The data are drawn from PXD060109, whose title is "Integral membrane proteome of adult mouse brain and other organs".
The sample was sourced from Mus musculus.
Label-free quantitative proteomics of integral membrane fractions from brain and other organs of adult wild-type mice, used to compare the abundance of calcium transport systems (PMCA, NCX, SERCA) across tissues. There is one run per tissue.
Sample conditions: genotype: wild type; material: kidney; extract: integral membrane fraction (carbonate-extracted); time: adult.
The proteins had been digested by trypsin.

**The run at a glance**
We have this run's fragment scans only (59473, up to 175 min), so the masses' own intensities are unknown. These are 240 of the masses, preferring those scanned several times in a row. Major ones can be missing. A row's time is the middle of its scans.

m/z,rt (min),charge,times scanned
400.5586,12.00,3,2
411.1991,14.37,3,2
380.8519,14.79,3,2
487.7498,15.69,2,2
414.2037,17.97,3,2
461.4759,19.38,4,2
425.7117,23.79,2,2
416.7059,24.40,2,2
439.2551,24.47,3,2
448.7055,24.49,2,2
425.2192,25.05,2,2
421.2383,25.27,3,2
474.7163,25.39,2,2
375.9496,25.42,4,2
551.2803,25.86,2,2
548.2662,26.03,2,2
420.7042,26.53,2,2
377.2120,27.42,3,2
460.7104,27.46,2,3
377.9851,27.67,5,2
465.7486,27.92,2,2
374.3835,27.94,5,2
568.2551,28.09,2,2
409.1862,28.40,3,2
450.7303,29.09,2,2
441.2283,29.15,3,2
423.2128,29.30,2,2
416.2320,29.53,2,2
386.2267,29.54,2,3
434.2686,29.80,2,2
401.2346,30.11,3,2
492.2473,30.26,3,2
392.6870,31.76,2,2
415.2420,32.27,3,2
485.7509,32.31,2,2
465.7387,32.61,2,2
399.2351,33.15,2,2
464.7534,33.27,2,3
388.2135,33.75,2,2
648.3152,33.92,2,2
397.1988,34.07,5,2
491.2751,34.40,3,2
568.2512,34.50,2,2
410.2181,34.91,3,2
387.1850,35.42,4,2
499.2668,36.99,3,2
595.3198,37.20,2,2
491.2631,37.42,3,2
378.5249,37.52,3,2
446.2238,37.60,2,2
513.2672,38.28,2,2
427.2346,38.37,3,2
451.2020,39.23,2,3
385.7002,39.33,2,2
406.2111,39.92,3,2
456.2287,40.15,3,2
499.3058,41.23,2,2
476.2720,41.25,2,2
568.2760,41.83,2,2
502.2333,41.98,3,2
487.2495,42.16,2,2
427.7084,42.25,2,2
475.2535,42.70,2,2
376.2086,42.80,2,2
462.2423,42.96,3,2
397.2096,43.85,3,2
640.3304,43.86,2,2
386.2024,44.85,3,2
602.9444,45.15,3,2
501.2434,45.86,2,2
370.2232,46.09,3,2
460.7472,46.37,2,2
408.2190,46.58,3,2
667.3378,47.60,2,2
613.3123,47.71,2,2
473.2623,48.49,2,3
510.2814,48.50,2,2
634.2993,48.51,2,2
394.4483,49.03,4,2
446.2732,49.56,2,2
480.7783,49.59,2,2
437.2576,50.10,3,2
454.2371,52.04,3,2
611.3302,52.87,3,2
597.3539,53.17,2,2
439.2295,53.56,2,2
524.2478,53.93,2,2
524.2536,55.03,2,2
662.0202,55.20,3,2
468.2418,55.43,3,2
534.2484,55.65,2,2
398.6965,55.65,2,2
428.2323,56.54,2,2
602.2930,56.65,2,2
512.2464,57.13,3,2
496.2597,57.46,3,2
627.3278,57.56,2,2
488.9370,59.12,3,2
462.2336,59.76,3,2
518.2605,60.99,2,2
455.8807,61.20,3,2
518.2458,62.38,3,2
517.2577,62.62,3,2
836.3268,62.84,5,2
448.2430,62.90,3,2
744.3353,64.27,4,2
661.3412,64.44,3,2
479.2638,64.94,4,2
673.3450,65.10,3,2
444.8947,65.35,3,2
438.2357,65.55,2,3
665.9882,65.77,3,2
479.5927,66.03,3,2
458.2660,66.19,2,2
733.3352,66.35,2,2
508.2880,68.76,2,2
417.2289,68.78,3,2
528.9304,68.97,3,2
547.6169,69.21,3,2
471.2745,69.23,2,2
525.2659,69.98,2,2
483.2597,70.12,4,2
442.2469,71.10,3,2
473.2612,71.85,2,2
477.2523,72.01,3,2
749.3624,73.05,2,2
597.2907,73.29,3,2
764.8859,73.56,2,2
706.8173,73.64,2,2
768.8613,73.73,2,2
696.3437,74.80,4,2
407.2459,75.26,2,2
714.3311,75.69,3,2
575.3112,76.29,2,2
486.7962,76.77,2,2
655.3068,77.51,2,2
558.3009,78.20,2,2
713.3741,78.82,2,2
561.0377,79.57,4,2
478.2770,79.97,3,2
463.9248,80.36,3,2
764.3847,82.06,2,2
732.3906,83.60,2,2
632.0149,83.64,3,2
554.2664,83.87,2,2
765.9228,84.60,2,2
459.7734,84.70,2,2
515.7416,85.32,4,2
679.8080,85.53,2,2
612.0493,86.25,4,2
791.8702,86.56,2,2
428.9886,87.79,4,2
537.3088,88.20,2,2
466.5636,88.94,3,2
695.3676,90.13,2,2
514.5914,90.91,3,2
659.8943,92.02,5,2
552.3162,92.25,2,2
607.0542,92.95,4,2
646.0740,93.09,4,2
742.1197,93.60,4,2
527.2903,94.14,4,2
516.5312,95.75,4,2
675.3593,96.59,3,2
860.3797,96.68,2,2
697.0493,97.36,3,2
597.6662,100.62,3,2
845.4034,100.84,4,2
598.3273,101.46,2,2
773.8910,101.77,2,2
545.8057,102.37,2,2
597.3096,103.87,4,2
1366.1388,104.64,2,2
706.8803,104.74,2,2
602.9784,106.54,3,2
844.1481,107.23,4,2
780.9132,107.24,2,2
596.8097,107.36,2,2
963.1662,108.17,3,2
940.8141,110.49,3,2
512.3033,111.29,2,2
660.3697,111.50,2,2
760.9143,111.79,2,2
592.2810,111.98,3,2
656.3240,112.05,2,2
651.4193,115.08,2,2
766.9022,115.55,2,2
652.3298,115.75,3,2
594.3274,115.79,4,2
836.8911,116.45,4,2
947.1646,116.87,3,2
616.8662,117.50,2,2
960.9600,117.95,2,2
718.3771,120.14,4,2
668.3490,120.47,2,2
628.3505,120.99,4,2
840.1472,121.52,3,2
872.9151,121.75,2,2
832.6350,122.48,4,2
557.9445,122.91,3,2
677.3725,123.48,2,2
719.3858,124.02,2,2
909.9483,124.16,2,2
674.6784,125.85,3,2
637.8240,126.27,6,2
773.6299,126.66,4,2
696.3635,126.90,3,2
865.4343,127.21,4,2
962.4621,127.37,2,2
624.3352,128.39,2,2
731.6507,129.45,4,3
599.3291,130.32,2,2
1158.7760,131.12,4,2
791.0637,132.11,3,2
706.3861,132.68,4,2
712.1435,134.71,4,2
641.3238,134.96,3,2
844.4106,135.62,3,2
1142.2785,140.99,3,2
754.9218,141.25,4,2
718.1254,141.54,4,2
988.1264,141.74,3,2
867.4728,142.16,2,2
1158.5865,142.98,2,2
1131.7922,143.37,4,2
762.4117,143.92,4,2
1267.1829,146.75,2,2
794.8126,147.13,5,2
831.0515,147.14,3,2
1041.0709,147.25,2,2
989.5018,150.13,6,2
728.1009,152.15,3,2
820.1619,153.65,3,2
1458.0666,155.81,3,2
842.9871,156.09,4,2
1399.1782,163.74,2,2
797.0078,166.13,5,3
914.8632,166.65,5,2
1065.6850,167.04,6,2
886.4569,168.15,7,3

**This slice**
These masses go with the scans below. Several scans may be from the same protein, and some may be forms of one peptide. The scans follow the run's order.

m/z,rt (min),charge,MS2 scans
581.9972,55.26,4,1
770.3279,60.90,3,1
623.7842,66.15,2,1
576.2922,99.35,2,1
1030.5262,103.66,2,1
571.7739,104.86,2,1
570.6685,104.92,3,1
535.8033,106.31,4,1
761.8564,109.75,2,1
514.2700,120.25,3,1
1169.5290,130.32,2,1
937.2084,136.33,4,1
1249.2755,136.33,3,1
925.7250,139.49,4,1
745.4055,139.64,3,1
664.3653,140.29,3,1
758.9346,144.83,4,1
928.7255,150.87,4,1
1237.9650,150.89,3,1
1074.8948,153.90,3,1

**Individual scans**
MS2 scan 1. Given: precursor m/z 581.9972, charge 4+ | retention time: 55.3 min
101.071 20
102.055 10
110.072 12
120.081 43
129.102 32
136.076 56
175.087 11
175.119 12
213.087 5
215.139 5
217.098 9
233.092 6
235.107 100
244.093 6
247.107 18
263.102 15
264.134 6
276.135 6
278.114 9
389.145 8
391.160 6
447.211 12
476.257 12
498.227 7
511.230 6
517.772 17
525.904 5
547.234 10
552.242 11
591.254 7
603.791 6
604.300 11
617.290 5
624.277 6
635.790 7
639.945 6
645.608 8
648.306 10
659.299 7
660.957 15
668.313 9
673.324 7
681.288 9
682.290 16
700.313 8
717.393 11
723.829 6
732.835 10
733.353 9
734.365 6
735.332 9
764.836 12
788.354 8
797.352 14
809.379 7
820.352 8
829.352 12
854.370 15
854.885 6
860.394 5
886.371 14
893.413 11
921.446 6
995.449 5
Peak identities:
ion	m/z
imm(Q)	101.071
imm(E)	102.055
imm(F)	120.081
imm(Y)	136.076
y1	175.119
a2	235.107
int. NE	244.093
b2	263.102
int. FQ	276.135
int. YN	278.114
b3	391.160
y8^2	498.227
y4	552.242
y14^3	591.254
y10-CH4SO^2	603.791
y5-CH4SO	617.290
y10^2	635.790
y15^3	645.608
y11-CH4SO^2	668.313
y5	681.288
y11^2	700.313
y12-CH4SO^2	732.835
y12^2	764.836
y13-CH4SO^2	797.352
y6	809.379
y13-H2O^2	820.352
y13^2	829.352
y14^2	886.371
y8	995.449
Ranking:
  DFQYNEEEM[+15.9949]KADKEEM[+15.9949]TR: 99%

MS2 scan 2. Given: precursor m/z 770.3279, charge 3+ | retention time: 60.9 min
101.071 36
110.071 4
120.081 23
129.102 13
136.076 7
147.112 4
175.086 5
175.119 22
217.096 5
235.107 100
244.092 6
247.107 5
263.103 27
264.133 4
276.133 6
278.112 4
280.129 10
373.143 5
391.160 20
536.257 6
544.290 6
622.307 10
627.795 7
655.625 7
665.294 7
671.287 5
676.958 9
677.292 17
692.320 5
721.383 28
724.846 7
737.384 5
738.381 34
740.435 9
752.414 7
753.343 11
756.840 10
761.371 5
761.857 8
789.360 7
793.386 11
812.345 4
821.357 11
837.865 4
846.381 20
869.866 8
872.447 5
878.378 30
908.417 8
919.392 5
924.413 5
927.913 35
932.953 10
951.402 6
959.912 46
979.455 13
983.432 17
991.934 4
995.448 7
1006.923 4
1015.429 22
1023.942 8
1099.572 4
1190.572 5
Against scan 1, this peptide measures about 16.00 Da lighter. The peaks in common include that scan's b2, b3 and y1. Shifted by that mass, divided by the ion's charge: that scan's y4 to 536.257, y5 to 665.294, y6 to 793.386, y8 to 979.455, y10^2 to 627.795.
Peak identities:
ion	m/z
imm(Q)	101.071
imm(F)	120.081
imm(Y)	136.076
y1	175.119
a2	235.107
int. NE	244.092
b2	263.103
int. FQ	276.133
int. YN	278.112
b3	391.160
y4	536.257
y10^2	627.795
y5	665.294
y11^2	692.320
y12^2	756.840
y13-CH4SO^2	789.360
y6	793.386
y13-H2O^2	812.345
y13^2	821.357
y14-CH4SO^2	846.381
y14-NH3^2	869.866
y14^2	878.378
y7	908.417
y15-CH4SO^2	927.913
y15-NH3^2	951.402
y15^2	959.912
y8	979.455
y16-NH3^2	1015.429
y16^2	1023.942
Ranking:
  DFQYNEEEM[+15.9949]KADKEEMTR: 99%

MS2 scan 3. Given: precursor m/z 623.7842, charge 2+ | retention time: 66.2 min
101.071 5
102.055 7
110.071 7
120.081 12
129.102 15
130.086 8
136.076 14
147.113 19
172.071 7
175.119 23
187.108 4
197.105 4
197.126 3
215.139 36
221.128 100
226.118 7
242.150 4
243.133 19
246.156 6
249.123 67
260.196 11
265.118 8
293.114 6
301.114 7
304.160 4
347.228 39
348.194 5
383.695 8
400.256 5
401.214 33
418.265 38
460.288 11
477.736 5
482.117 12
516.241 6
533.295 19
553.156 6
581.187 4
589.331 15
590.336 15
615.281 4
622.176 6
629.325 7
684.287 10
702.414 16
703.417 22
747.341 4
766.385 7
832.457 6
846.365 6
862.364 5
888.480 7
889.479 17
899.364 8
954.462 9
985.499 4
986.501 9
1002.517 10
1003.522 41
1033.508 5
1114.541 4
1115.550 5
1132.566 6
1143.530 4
Peak identities:
ion	m/z
imm(F)	120.081
y1-H2O	129.102
y1-NH3	130.086
y1	147.113
int. VS	187.108
a2	221.128
b2	249.123
y2	260.196
y3	347.228
b3	348.194
y4-H2O	400.256
y4	418.265
y5	533.295
y6	684.287
Ranking:
  TFVSGAC[+47.9847]DASIK: 90%

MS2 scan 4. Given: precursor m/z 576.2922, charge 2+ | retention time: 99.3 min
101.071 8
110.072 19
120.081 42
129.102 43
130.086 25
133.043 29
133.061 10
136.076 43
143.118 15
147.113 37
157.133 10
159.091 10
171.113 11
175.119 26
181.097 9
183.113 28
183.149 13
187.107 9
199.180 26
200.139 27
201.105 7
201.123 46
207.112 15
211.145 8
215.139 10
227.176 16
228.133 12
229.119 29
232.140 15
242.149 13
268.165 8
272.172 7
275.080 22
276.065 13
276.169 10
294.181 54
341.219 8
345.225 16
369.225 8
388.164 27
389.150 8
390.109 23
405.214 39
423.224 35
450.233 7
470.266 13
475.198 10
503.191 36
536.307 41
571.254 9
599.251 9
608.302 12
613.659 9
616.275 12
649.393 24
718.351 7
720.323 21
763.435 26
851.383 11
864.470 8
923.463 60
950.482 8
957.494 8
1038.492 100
Peak identities:
ion	m/z
imm(F)	120.081
y1-H2O	129.102
y1-NH3	130.086
imm(C(cam))	133.043
y1	147.113
int. LL-CO	199.180
int. NL-CO	200.139
a2	201.123
int. LL	227.176
int. NL	228.133
b2	229.119
int. C[+57.0215]N	275.080
int. DC[+57.0215]	276.065
y2	294.181
int. C[+57.0215]NL	388.164
b3	389.150
int. DC[+57.0215]N	390.109
y3-H2O	405.214
y3	423.224
a4	475.198
b4	503.191
y4	536.307
b5-NH3	599.251
b5	616.275
y5	649.393
y6	763.435
y7	923.463
y8	1038.492
Ranking:
  IDC[+57.0215]NLLEFK: 99%
Likely interfering peptide: AVLGPLVGAVDQGTSSTR/3 at m/z 576.65, with b2 171.113, y1 175.119, y2 276.169, b4 341.219, y4 450.233, y6 608.302, y8 851.383

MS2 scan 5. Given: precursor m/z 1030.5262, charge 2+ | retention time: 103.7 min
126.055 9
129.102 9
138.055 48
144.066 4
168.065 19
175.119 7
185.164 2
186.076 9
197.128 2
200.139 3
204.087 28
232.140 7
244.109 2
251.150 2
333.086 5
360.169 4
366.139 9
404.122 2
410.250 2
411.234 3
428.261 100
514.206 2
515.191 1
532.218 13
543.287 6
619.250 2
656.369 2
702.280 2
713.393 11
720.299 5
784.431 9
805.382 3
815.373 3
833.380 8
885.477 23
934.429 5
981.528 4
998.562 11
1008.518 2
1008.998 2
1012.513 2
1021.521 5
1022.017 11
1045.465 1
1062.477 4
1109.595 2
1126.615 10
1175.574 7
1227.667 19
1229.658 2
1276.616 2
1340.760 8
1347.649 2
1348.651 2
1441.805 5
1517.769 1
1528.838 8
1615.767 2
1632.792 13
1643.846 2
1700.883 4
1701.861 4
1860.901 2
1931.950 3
Peak identities:
ion	m/z
y1	175.119
int. PV	197.128
b2	200.139
y2	232.140
int. C[+57.0215]GD	333.086
b3	360.169
int. AC[+57.0215]GD	404.122
y4-H2O	410.250
y4-NH3	411.234
y4	428.261
b5-H2O	514.206
b5-NH3	515.191
b5	532.218
y5	543.287
b6	619.250
y6	656.369
b7-H2O	702.280
y7	713.393
b7	720.299
y8	784.431
a8	805.382
b8-H2O	815.373
b8	833.380
y9	885.477
b9	934.429
y10-NH3	981.528
y10	998.562
p-H2O^2	1021.521
p-NH3^2	1022.017
b10-NH3	1045.465
b10	1062.477
y11-NH3	1109.595
y11	1126.615
b11	1175.574
y12	1227.667
b12	1276.616
y13	1340.760
b13	1347.649
b13+i	1348.651
y14	1441.805
b15	1517.769
y15	1528.838
b16-NH3	1615.767
b16	1632.792
y16	1643.846
y17	1700.883
y18	1860.901
y19	1931.950
Ranking:
  KAC[+57.0215]GDSTLTQITAGLDPVGR: 99%

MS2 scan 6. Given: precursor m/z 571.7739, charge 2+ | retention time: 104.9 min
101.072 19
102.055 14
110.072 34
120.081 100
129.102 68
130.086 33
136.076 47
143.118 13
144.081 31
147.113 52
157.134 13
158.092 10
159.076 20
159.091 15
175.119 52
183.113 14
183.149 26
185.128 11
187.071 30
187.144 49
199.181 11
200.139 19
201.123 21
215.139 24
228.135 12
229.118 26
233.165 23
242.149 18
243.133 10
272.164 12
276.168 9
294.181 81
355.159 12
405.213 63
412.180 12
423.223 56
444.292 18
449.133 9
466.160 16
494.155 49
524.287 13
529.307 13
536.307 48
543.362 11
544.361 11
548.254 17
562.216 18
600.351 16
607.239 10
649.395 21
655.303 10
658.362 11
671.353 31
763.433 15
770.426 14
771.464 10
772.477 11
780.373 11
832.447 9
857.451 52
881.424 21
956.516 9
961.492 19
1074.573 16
Compared with scan 4, the neutral mass is about 9.04 Da lighter. Recurring here: scan 4's b2, y1, y2, y3, y4, y5 and y6. Shifted by that mass: scan 4's b4 to 494.155, b5 to 607.239.
Peak identities:
ion	m/z
imm(E)	102.055
imm(F)	120.081
y1-H2O	129.102
y1-NH3	130.086
y1	147.113
a2	201.123
b2	229.118
y2-H2O	276.168
y2	294.181
y3-H2O	405.213
y3	423.223
a4	466.160
b4	494.155
y4	536.307
b5	607.239
y5	649.395
y6	763.433
Ranking:
  IDC[+47.9847]NLLEFK: 90%

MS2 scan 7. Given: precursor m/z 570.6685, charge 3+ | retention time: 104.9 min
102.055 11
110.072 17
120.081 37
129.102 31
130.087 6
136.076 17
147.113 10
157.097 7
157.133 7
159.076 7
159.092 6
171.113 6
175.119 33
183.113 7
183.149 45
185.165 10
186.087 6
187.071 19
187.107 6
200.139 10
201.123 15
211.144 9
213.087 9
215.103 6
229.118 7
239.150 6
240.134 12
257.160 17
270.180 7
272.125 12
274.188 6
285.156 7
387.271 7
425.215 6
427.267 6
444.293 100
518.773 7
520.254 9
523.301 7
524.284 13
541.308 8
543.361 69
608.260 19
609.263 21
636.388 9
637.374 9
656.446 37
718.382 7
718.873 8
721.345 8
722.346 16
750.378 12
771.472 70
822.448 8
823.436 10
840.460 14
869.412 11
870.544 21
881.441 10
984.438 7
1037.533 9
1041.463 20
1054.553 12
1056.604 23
Peak identities:
ion	m/z
imm(E)	102.055
b2-H2O^2	120.081
int. VG-CO	129.102
int. VG	157.097
int. GE-CO	159.076
int. LG	171.113
y1	175.119
int. GQ	186.087
int. GE	187.071
int. VD-CO	187.107
int. EV-CO	201.123
int. VD	215.103
int. EV	229.118
b2-H2O	239.150
b2-NH3	240.134
b2	257.160
int. VLG	270.180
y2	274.188
int. GQV	285.156
y3	387.271
b4-NH3	425.215
y4-NH3	427.267
y4	444.293
b10-H2O^2	518.773
b5-H2O	523.301
b5-NH3	524.284
b5	541.308
y5	543.361
b6-H2O	636.388
y6	656.446
y7	771.472
b8-H2O	822.448
b8-NH3	823.436
b8	840.460
y8	870.544
b10-NH3	1037.533
b10	1054.553
y10	1056.604
Ranking:
  QKGQVLGEVDLVGIVR: 99%

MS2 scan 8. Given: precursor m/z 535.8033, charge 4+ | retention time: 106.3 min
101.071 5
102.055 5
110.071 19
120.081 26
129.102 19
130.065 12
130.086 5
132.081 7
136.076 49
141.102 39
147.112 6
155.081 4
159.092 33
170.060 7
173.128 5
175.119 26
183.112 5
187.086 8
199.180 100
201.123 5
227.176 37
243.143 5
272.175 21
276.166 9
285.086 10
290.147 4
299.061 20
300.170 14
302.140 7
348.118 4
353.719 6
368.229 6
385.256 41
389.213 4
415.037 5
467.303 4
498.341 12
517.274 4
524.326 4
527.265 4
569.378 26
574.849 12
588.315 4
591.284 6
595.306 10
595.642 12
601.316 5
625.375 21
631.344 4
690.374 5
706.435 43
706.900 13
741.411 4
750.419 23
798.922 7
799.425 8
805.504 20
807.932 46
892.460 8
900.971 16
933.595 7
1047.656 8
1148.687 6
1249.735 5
Peak identities:
ion	m/z
imm(H)	110.071
imm(Y)	136.076
imm(W)	159.092
y1	175.119
a2	199.180
b2	227.176
int. NK	243.143
int. IW-CO	272.175
int. IW	300.170
y6^2	353.719
y3-NH3	368.229
y3	385.256
y8^2	467.303
y4	498.341
y9^2	524.326
y5	569.378
y10^2	574.849
y11^2	625.375
y6	706.435
y12^2	706.900
y13-H2O^2	741.411
y13^2	750.419
y14-H2O^2	798.922
y14-NH3^2	799.425
y7	805.504
y14^2	807.932
y15-NH3^2	892.460
y15^2	900.971
y8	933.595
y10	1148.687
y11	1249.735
Ranking:
  LIIWDSYTTNKVHAIPLR: 99%

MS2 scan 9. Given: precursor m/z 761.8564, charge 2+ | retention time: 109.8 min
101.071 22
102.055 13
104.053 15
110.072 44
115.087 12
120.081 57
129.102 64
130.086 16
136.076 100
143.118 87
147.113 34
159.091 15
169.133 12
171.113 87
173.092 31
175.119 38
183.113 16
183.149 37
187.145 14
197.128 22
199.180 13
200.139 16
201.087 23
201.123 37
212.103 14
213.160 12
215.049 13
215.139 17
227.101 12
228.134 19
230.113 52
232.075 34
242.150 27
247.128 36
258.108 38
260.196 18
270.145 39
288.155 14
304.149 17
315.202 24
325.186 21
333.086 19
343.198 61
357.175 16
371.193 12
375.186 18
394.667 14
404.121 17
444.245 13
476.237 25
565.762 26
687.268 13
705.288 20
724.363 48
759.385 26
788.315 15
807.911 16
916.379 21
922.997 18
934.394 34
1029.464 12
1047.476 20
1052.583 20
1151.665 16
Peak identities:
ion	m/z
imm(Q)	101.071
b2	232.075
y2	247.128
y3	304.149
y4-H2O	357.175
y4	375.186
b4	404.121
y5	476.237
b7-H2O	687.268
b7	705.288
b8-H2O	788.315
b9-H2O	916.379
b9	934.394
b10-H2O	1029.464
b10	1047.476
Ranking:
  AC[+57.0215]GDSTLTQITAGLD: 99%

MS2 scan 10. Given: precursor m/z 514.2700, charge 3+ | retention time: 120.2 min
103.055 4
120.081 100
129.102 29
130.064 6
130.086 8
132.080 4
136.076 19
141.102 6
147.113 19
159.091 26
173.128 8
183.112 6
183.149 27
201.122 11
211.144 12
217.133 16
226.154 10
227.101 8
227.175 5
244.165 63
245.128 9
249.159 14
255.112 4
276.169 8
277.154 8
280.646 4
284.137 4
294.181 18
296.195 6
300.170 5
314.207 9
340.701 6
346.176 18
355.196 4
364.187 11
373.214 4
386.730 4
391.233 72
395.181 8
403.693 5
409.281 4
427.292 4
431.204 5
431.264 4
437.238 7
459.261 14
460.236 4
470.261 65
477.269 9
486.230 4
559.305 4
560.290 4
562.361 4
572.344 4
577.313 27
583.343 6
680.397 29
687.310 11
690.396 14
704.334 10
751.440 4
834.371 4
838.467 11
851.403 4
Peak identities:
ion	m/z
imm(F)	120.081
y1-H2O	129.102
y1-NH3	130.086
y1	147.113
imm(W)	159.091
b2	276.169
y2-NH3	277.154
y4-NH3^2	280.646
y2	294.181
y3	391.233
int. WPF	431.204
y4-H2O	559.305
y4-NH3	560.290
y4	577.313
b6-NH3	687.310
y5	690.396
b6	704.334
b7-NH3	834.371
b7	851.403
Ranking:
  FKEANNFLWPFK: 99%

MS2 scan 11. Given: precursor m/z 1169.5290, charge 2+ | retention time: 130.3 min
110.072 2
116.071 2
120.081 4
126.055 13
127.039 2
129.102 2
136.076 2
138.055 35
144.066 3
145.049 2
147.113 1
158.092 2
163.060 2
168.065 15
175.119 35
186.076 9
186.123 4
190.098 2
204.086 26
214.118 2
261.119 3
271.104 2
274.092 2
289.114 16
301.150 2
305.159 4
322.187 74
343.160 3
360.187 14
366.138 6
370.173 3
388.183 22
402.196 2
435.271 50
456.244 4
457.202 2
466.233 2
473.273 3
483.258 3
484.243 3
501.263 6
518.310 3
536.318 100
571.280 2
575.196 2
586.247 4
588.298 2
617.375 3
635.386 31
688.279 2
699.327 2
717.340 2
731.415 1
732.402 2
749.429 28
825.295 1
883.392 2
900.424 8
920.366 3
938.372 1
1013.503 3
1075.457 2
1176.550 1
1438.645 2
Peak identities:
ion	m/z
imm(F)	120.081
imm(Y)	136.076
y1-NH3	158.092
y1	175.119
int. NV-CO	186.123
int. NV	214.118
a3	261.119
b3-H2O	271.104
b3	289.114
int. SNV	301.150
y2-NH3	305.159
y2	322.187
a4	360.187
b4-H2O	370.173
b4	388.183
y3	435.271
a5	473.273
b5-H2O	483.258
b5-NH3	484.243
b5	501.263
y4-H2O	518.310
y4	536.318
b6	588.298
y5-H2O	617.375
y5	635.386
b7-H2O	699.327
b7	717.340
y6-H2O	731.415
y6-NH3	732.402
y6	749.429
y7-NH3	883.392
y7	900.424
y8	1013.503
b10	1075.457
Ranking:
  SSNVLSEDQDSYLC[+47.9847]NVTLFR: 90%

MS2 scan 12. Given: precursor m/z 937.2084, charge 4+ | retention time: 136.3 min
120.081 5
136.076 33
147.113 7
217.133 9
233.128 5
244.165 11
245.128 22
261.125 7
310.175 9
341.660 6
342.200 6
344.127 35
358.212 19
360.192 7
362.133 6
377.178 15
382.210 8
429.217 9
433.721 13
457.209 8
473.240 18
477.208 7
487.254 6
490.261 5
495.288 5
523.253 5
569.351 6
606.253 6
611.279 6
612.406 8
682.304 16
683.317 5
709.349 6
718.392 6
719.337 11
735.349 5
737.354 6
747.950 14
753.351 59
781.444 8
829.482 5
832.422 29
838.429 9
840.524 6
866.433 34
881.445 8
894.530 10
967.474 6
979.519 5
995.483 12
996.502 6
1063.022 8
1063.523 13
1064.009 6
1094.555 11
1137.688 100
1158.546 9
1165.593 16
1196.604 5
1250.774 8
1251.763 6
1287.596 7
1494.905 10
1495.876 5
Peak identities:
ion	m/z
imm(Y)	136.076
y1	147.113
int. YP-CO	233.128
int. YP	261.125
y2	310.175
b7^2	341.660
int. IID	342.200
int. PMD	344.127
int. PYV	360.192
b8^2	377.178
int. PGLN	382.210
b9^2	433.721
int. PMDI	457.209
y3	473.240
b10^2	490.261
int. PGLNL	495.288
int. YPYV	523.253
b6	611.279
b7	682.304
b8-H2O	735.349
b8	753.351
y6	832.422
b9	866.433
b10	979.519
y7	995.483
y17^2	1063.022
y17^2+i	1063.523
b11	1094.555
y8	1158.546
b12	1165.593
y9	1287.596
Ranking:
  HLDSSAAAIIDAPMDIPGLNLSQQEYYPYVYYK: 90%
Likely interfering peptide: ESYPFLPTVIDGVVLPK/2 at m/z 937.52, with y2 244.165, y6 612.406, b6 737.354, y11 1137.688, y12 1250.774

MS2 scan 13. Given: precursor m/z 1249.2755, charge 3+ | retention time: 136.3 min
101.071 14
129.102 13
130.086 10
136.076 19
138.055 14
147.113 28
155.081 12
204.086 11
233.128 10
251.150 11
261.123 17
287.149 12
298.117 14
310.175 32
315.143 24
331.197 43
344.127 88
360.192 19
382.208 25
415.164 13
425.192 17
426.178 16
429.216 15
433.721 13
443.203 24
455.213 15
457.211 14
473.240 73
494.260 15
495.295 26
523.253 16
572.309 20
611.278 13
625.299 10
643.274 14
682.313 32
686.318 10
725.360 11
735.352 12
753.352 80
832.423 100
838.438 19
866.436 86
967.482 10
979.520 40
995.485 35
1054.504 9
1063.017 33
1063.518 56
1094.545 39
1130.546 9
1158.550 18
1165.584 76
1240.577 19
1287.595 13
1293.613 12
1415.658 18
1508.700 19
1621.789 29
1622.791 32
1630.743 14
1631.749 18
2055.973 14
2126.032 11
The same neutral mass as scan 12, in a different charge state and at about the same time. Shared peaks include scan 12's y1, y2, y3, y6, y7, y8, y9 and y17^2.
Peak identities:
ion	m/z
imm(Q)	101.071
y1-H2O	129.102
y1-NH3	130.086
imm(Y)	136.076
y1	147.113
int. PG	155.081
int. YP-CO	233.128
b2	251.150
int. YP	261.123
y2	310.175
int. PMD	344.127
int. PYV	360.192
int. PGLN	382.208
int. DAPM	415.164
b9^2	433.721
int. PMDI	457.211
y3	473.240
int. PGLNL	495.295
int. YPYV	523.253
y4	572.309
b6	611.278
b7	682.313
int. PYVYY	686.318
a8	725.360
b8	753.352
y6	832.423
a9	838.438
b9	866.436
b10	979.520
y7	995.485
y17-NH3^2	1054.504
y17^2	1063.017
y17^2+i	1063.518
b11	1094.545
y8	1158.550
b12	1165.584
y9	1287.595
y10	1415.658
b15	1508.700
b16	1621.789
b16+i	1622.791
y12	1630.743
y12+i	1631.749
Ranking:
  HLDSSAAAIIDAPMDIPGLNLSQQEYYPYVYYK: 99%
Likely interfering peptide: QWQPDIEWAEQFSGAVMYPSK/2 at m/z 1249.08, with b2 315.143, y3 331.197, b3 443.203, y4 494.260, y5 625.299

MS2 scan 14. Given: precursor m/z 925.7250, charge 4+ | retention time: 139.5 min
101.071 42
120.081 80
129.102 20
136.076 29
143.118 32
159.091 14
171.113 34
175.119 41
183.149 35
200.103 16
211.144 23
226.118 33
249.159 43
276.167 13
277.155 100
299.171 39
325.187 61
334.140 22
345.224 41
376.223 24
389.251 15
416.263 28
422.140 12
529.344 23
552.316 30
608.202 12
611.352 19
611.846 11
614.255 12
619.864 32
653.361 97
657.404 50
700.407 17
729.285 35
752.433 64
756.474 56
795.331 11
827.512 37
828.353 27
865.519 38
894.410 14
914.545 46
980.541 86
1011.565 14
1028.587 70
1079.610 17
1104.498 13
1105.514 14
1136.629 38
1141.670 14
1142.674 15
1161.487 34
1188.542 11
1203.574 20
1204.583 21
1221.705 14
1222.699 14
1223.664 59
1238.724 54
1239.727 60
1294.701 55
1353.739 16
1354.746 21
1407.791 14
Peak identities:
ion	m/z
imm(Q)	101.071
imm(Y)	136.076
a2	143.118
b2	171.113
y1	175.119
y2	276.167
b3	299.171
y3	389.251
y4	552.316
y5	653.361
y6	752.433
b7	795.331
y7	865.519
b8	894.410
y8	980.541
y9	1079.610
y10	1136.629
y11	1223.664
y12	1294.701
y13	1407.791
Ranking:
  VAQYM[+15.9949]ADVLEDSKDKVQENLLASGVDLVTYITR: 99%
Likely interfering peptide: IYVPQVC[+57.0215]EDVFADPLNSAVQLAGLR/3 at m/z 925.48, with b2 277.155, y3 345.224, b3 376.223, y4 416.263, y5 529.344, y6 657.404, b6 700.407, y7 756.474, y8 827.512, y9 914.545, y10 1028.587, b9 1104.498, y11 1141.670, b10 1203.574, y12 1238.724

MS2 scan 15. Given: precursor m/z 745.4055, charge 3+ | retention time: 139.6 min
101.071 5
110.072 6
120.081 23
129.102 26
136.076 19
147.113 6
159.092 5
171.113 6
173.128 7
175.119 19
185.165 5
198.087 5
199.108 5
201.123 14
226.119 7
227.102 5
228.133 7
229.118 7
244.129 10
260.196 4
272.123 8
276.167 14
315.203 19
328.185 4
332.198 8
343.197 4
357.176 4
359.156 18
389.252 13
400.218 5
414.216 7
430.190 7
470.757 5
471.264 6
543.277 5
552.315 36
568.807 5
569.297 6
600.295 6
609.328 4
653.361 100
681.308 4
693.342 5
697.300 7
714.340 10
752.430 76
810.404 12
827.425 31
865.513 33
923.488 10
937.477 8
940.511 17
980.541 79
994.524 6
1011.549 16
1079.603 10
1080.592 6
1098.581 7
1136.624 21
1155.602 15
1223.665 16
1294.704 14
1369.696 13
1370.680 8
Against scan 14, this peptide measures about 1465.68 Da lighter. Shared peaks include scan 14's y5, y6, y7, y8, y9, y10, y11 and y12.
Peak identities:
ion	m/z
imm(Q)	101.071
imm(Y)	136.076
int. VT-CO	173.128
y1	175.119
int. VT	201.123
b2-H2O	226.119
b2-NH3	227.102
int. VQ	228.133
int. DL	229.118
b2	244.129
int. GVD	272.123
y2	276.167
a3	315.203
int. VDL	328.185
b3	343.197
int. VQE	357.176
int. SGVD	359.156
y3	389.252
b7^2	414.216
b8^2	470.757
y4	552.315
b11-H2O^2	569.297
b5	600.295
y5	653.361
b6	714.340
y6	752.430
b7-NH3	810.404
b7	827.425
y7	865.513
b17^2	923.488
b8	940.511
y8	980.541
b9-NH3	994.524
b9	1011.549
y9	1079.603
b10	1098.581
y10	1136.624
b11	1155.602
y11	1223.665
y12	1294.704
b13	1369.696
Ranking:
  DKVQENLLASGVDLVTYITR: 98%

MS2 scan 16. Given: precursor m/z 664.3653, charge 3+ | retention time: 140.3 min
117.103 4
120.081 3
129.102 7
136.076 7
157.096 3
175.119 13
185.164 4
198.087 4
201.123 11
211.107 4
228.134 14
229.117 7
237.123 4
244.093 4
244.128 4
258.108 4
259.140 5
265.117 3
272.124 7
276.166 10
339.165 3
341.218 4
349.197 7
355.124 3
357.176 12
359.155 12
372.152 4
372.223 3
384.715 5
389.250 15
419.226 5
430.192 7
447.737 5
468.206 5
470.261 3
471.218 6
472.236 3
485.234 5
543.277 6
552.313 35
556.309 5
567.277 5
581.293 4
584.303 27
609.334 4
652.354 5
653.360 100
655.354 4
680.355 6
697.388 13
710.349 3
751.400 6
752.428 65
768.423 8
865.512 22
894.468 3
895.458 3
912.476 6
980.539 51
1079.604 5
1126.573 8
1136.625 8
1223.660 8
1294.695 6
Relative to scan 15, the neutral mass is about 243.12 Da lighter. The peaks in common include that scan's y5, y6, y7, y8, y9, y10, y11 and y12. Moved by the same mass: scan 15's b5 to 357.176 (b3 here), b6 to 471.218 (b4 here), b7 to 584.303 (b5 here), b8 to 697.388 (b6 here), b9 to 768.423 (b7 here).
Peak identities:
ion	m/z
int. GV-CO	129.102
imm(Y)	136.076
int. GV	157.096
y1	175.119
int. VT	201.123
b2-NH3	211.107
b2	228.134
int. DL	229.117
int. TY-CO	237.123
int. EN	244.093
int. SGV	244.128
int. QE	258.108
y2-NH3	259.140
int. TY	265.117
int. GVD	272.124
y2	276.166
b3-H2O	339.165
int. NLL	341.218
b3	357.176
int. SGVD	359.155
int. QEN	372.152
y3-NH3	372.223
y3	389.250
int. ENLL	470.261
b4	471.218
int. QENL	485.234
y4	552.313
a5	556.309
b5-NH3	567.277
b5	584.303
y5	653.360
b6-NH3	680.355
b6	697.388
b7-NH3	751.400
y6	752.428
b7	768.423
y7	865.512
b9-H2O	894.468
b9-NH3	895.458
b9	912.476
y8	980.539
y9	1079.604
b11	1126.573
y10	1136.625
y11	1223.660
y12	1294.695
Ranking:
  VQENLLASGVDLVTYITR: 99%

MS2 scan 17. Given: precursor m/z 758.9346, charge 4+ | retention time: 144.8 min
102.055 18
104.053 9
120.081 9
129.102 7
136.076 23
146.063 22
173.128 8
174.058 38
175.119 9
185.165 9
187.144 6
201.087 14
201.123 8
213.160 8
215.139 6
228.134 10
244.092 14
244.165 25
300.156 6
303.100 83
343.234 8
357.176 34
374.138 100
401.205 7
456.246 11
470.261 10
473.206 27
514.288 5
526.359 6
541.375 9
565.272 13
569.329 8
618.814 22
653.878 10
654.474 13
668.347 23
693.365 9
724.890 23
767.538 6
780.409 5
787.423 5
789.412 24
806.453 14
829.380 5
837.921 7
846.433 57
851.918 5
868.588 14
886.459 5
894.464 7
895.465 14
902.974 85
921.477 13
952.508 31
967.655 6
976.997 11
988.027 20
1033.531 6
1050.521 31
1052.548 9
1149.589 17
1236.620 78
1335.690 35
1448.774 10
Peak identities:
ion	m/z
imm(E)	102.055
imm(F)	120.081
y1-H2O	129.102
imm(Y)	136.076
a2	173.128
b2	201.123
y2	244.165
y3	343.234
b4	401.205
b5	514.288
y5	541.375
y7	767.538
b14^2	787.423
y8	868.588
b16-H2O^2	886.459
b16^2	895.465
y9	967.655
b17^2	976.997
b18^2	1033.531
Ranking:
  SLAEIVKKDDFVLDSEYLVTLLVVVPK: 90%

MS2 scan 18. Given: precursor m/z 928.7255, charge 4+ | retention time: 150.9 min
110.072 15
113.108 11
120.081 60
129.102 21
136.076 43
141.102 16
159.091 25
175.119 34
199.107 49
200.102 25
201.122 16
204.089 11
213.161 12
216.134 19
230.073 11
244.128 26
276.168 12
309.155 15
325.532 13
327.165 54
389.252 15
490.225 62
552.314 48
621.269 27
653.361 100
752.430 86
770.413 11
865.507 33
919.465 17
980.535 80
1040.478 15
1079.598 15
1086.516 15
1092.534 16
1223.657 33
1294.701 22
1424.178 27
Peak identities:
ion	m/z
imm(Y)	136.076
y1	175.119
b2	199.107
int. AQ	200.102
int. VT	201.122
int. VL	213.161
int. SK	216.134
int. KD	244.128
y2	276.168
b3-H2O	309.155
b3	327.165
y3	389.252
b4	490.225
y4	552.314
b5	621.269
y5	653.361
y6	752.430
y7	865.507
y8	980.535
y9	1079.598
y11	1223.657
y12	1294.701
b26^2	1424.178
Ranking:
  [+27.9949]-VAQYMADVLEDSKDKVQENLLASGVDLVTYITR: 40%

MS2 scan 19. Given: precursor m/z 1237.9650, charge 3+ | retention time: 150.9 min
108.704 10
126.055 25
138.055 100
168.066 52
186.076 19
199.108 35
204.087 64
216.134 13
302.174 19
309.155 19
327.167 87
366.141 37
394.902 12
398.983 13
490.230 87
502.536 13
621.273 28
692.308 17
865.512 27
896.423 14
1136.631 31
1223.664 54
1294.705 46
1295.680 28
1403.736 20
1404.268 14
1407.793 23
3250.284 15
Peak identities:
ion	m/z
b2	199.108
int. SK	216.134
b3-H2O	309.155
b3	327.167
b4	490.230
b5	621.273
b6	692.308
y7	865.512
y10	1136.631
y11	1223.664
y12	1294.705
y25^2	1403.736
y13	1407.793
Ranking:
  [+27.9949]-VAQYMADVLEDSKDKVQENLLASGVDLVTYITR: 40%

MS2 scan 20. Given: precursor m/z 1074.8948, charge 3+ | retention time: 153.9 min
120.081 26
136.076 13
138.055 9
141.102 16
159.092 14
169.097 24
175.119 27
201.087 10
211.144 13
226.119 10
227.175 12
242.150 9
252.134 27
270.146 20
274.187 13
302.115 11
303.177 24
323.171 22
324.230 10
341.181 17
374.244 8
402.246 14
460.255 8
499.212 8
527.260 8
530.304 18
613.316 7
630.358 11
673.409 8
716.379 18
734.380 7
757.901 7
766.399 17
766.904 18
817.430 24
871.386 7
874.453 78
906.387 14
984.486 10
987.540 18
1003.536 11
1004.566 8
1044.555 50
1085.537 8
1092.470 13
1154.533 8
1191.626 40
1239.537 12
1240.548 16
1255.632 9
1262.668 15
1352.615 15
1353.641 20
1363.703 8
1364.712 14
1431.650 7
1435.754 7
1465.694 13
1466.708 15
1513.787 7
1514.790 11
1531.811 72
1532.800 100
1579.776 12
Peak identities:
ion	m/z
imm(F)	120.081
int. PA-CO	141.102
imm(W)	159.092
int. PA	169.097
y1	175.119
b2	201.087
int. IP	211.144
int. LL	227.175
int. LQ	242.150
int. PAT-H2O	252.134
int. PAT	270.146
y2	303.177
int. LIP	324.230
int. PATA	341.181
int. FLL	374.244
y3	402.246
y4	530.304
y5	716.379
y14-NH3^2	757.901
y14^2	766.399
y14^2+i	766.904
y6	817.430
y7	874.453
b8	906.387
y8	987.540
y9	1044.555
b9	1092.470
y10	1191.626
b10	1239.537
b10+i	1240.548
y11	1262.668
b11	1352.615
y12	1363.703
y12+i	1364.712
b12	1465.694
b12+i	1466.708
y14-H2O	1513.787
y14-NH3	1514.790
y14	1531.811
Ranking:
  AEDDSFLQWFLLLIPATAFGLGTWQVQR: 99%

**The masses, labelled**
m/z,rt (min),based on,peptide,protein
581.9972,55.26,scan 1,DFQYNEEEM[+15.9949]KADKEEM[+15.9949]TR,Atp6v1c1
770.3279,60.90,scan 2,DFQYNEEEM[+15.9949]KADKEEMTR,Atp6v1c1
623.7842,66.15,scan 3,TFVSGAC[+47.9847]DASIK,Gnb2
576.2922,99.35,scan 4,IDC[+57.0215]NLLEFK,Atp6v1c1
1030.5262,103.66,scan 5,KAC[+57.0215]GDSTLTQITAGLDPVGR,Gnb2
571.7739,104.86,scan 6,IDC[+47.9847]NLLEFK,Atp6v1c1
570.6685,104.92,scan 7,QKGQVLGEVDLVGIVR,Surf1
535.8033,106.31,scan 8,LIIWDSYTTNKVHAIPLR,Gnb2 (or a close relative)
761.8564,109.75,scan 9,AC[+57.0215]GDSTLTQITAGLD,Gnb2
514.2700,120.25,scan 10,FKEANNFLWPFK,Rpl7
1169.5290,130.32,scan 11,SSNVLSEDQDSYLC[+47.9847]NVTLFR,Atp6v1c1
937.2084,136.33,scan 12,HLDSSAAAIIDAPMDIPGLNLSQQEYYPYVYYK,Atp6v1c1
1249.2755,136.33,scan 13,HLDSSAAAIIDAPMDIPGLNLSQQEYYPYVYYK,Atp6v1c1
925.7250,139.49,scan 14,VAQYM[+15.9949]ADVLEDSKDKVQENLLASGVDLVTYITR,Atp6v1c1
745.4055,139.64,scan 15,DKVQENLLASGVDLVTYITR,Atp6v1c1
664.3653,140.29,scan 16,VQENLLASGVDLVTYITR,Atp6v1c1
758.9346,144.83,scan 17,SLAEIVKKDDFVLDSEYLVTLLVVVPK,Atp6v1c1
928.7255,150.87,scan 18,[+27.9949]-VAQYMADVLEDSKDKVQENLLASGVDLVTYITR (only a guess),"Atp6v1c1, if the peptide is right"
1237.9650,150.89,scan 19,[+27.9949]-VAQYMADVLEDSKDKVQENLLASGVDLVTYITR (only a guess),"Atp6v1c1, if the peptide is right"
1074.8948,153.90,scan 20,AEDDSFLQWFLLLIPATAFGLGTWQVQR,Surf1

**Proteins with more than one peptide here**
- Scans 1, 2, 4, 6, 11, 12, 13, 14, 15, 16 and 17: 8 peptides of V-type proton ATPase subunit C 1 (Atp6v1c1, Q9Z1G3). These scans cover residues 72-104, 165-191, 212-231, 250-267 and 341-382 of its 382 residues. Scans 18 and 19 may belong here too.
- Scans 3, 5, 8 and 9: 4 peptides of Guanine nucleotide-binding protein G(I)/G(S)/G(T) subunit beta-2 (Gnb2, P62880). These scans cover residues 23-42, 79-96 and 198-209 of its 340 residues. 1 of the peptides could also come from a close relative.
- Scans 7 and 20: 2 peptides of Surfeit locus protein 1 (Surf1, P09925). These scans cover residues 63-90 and 199-214 of its 306 residues.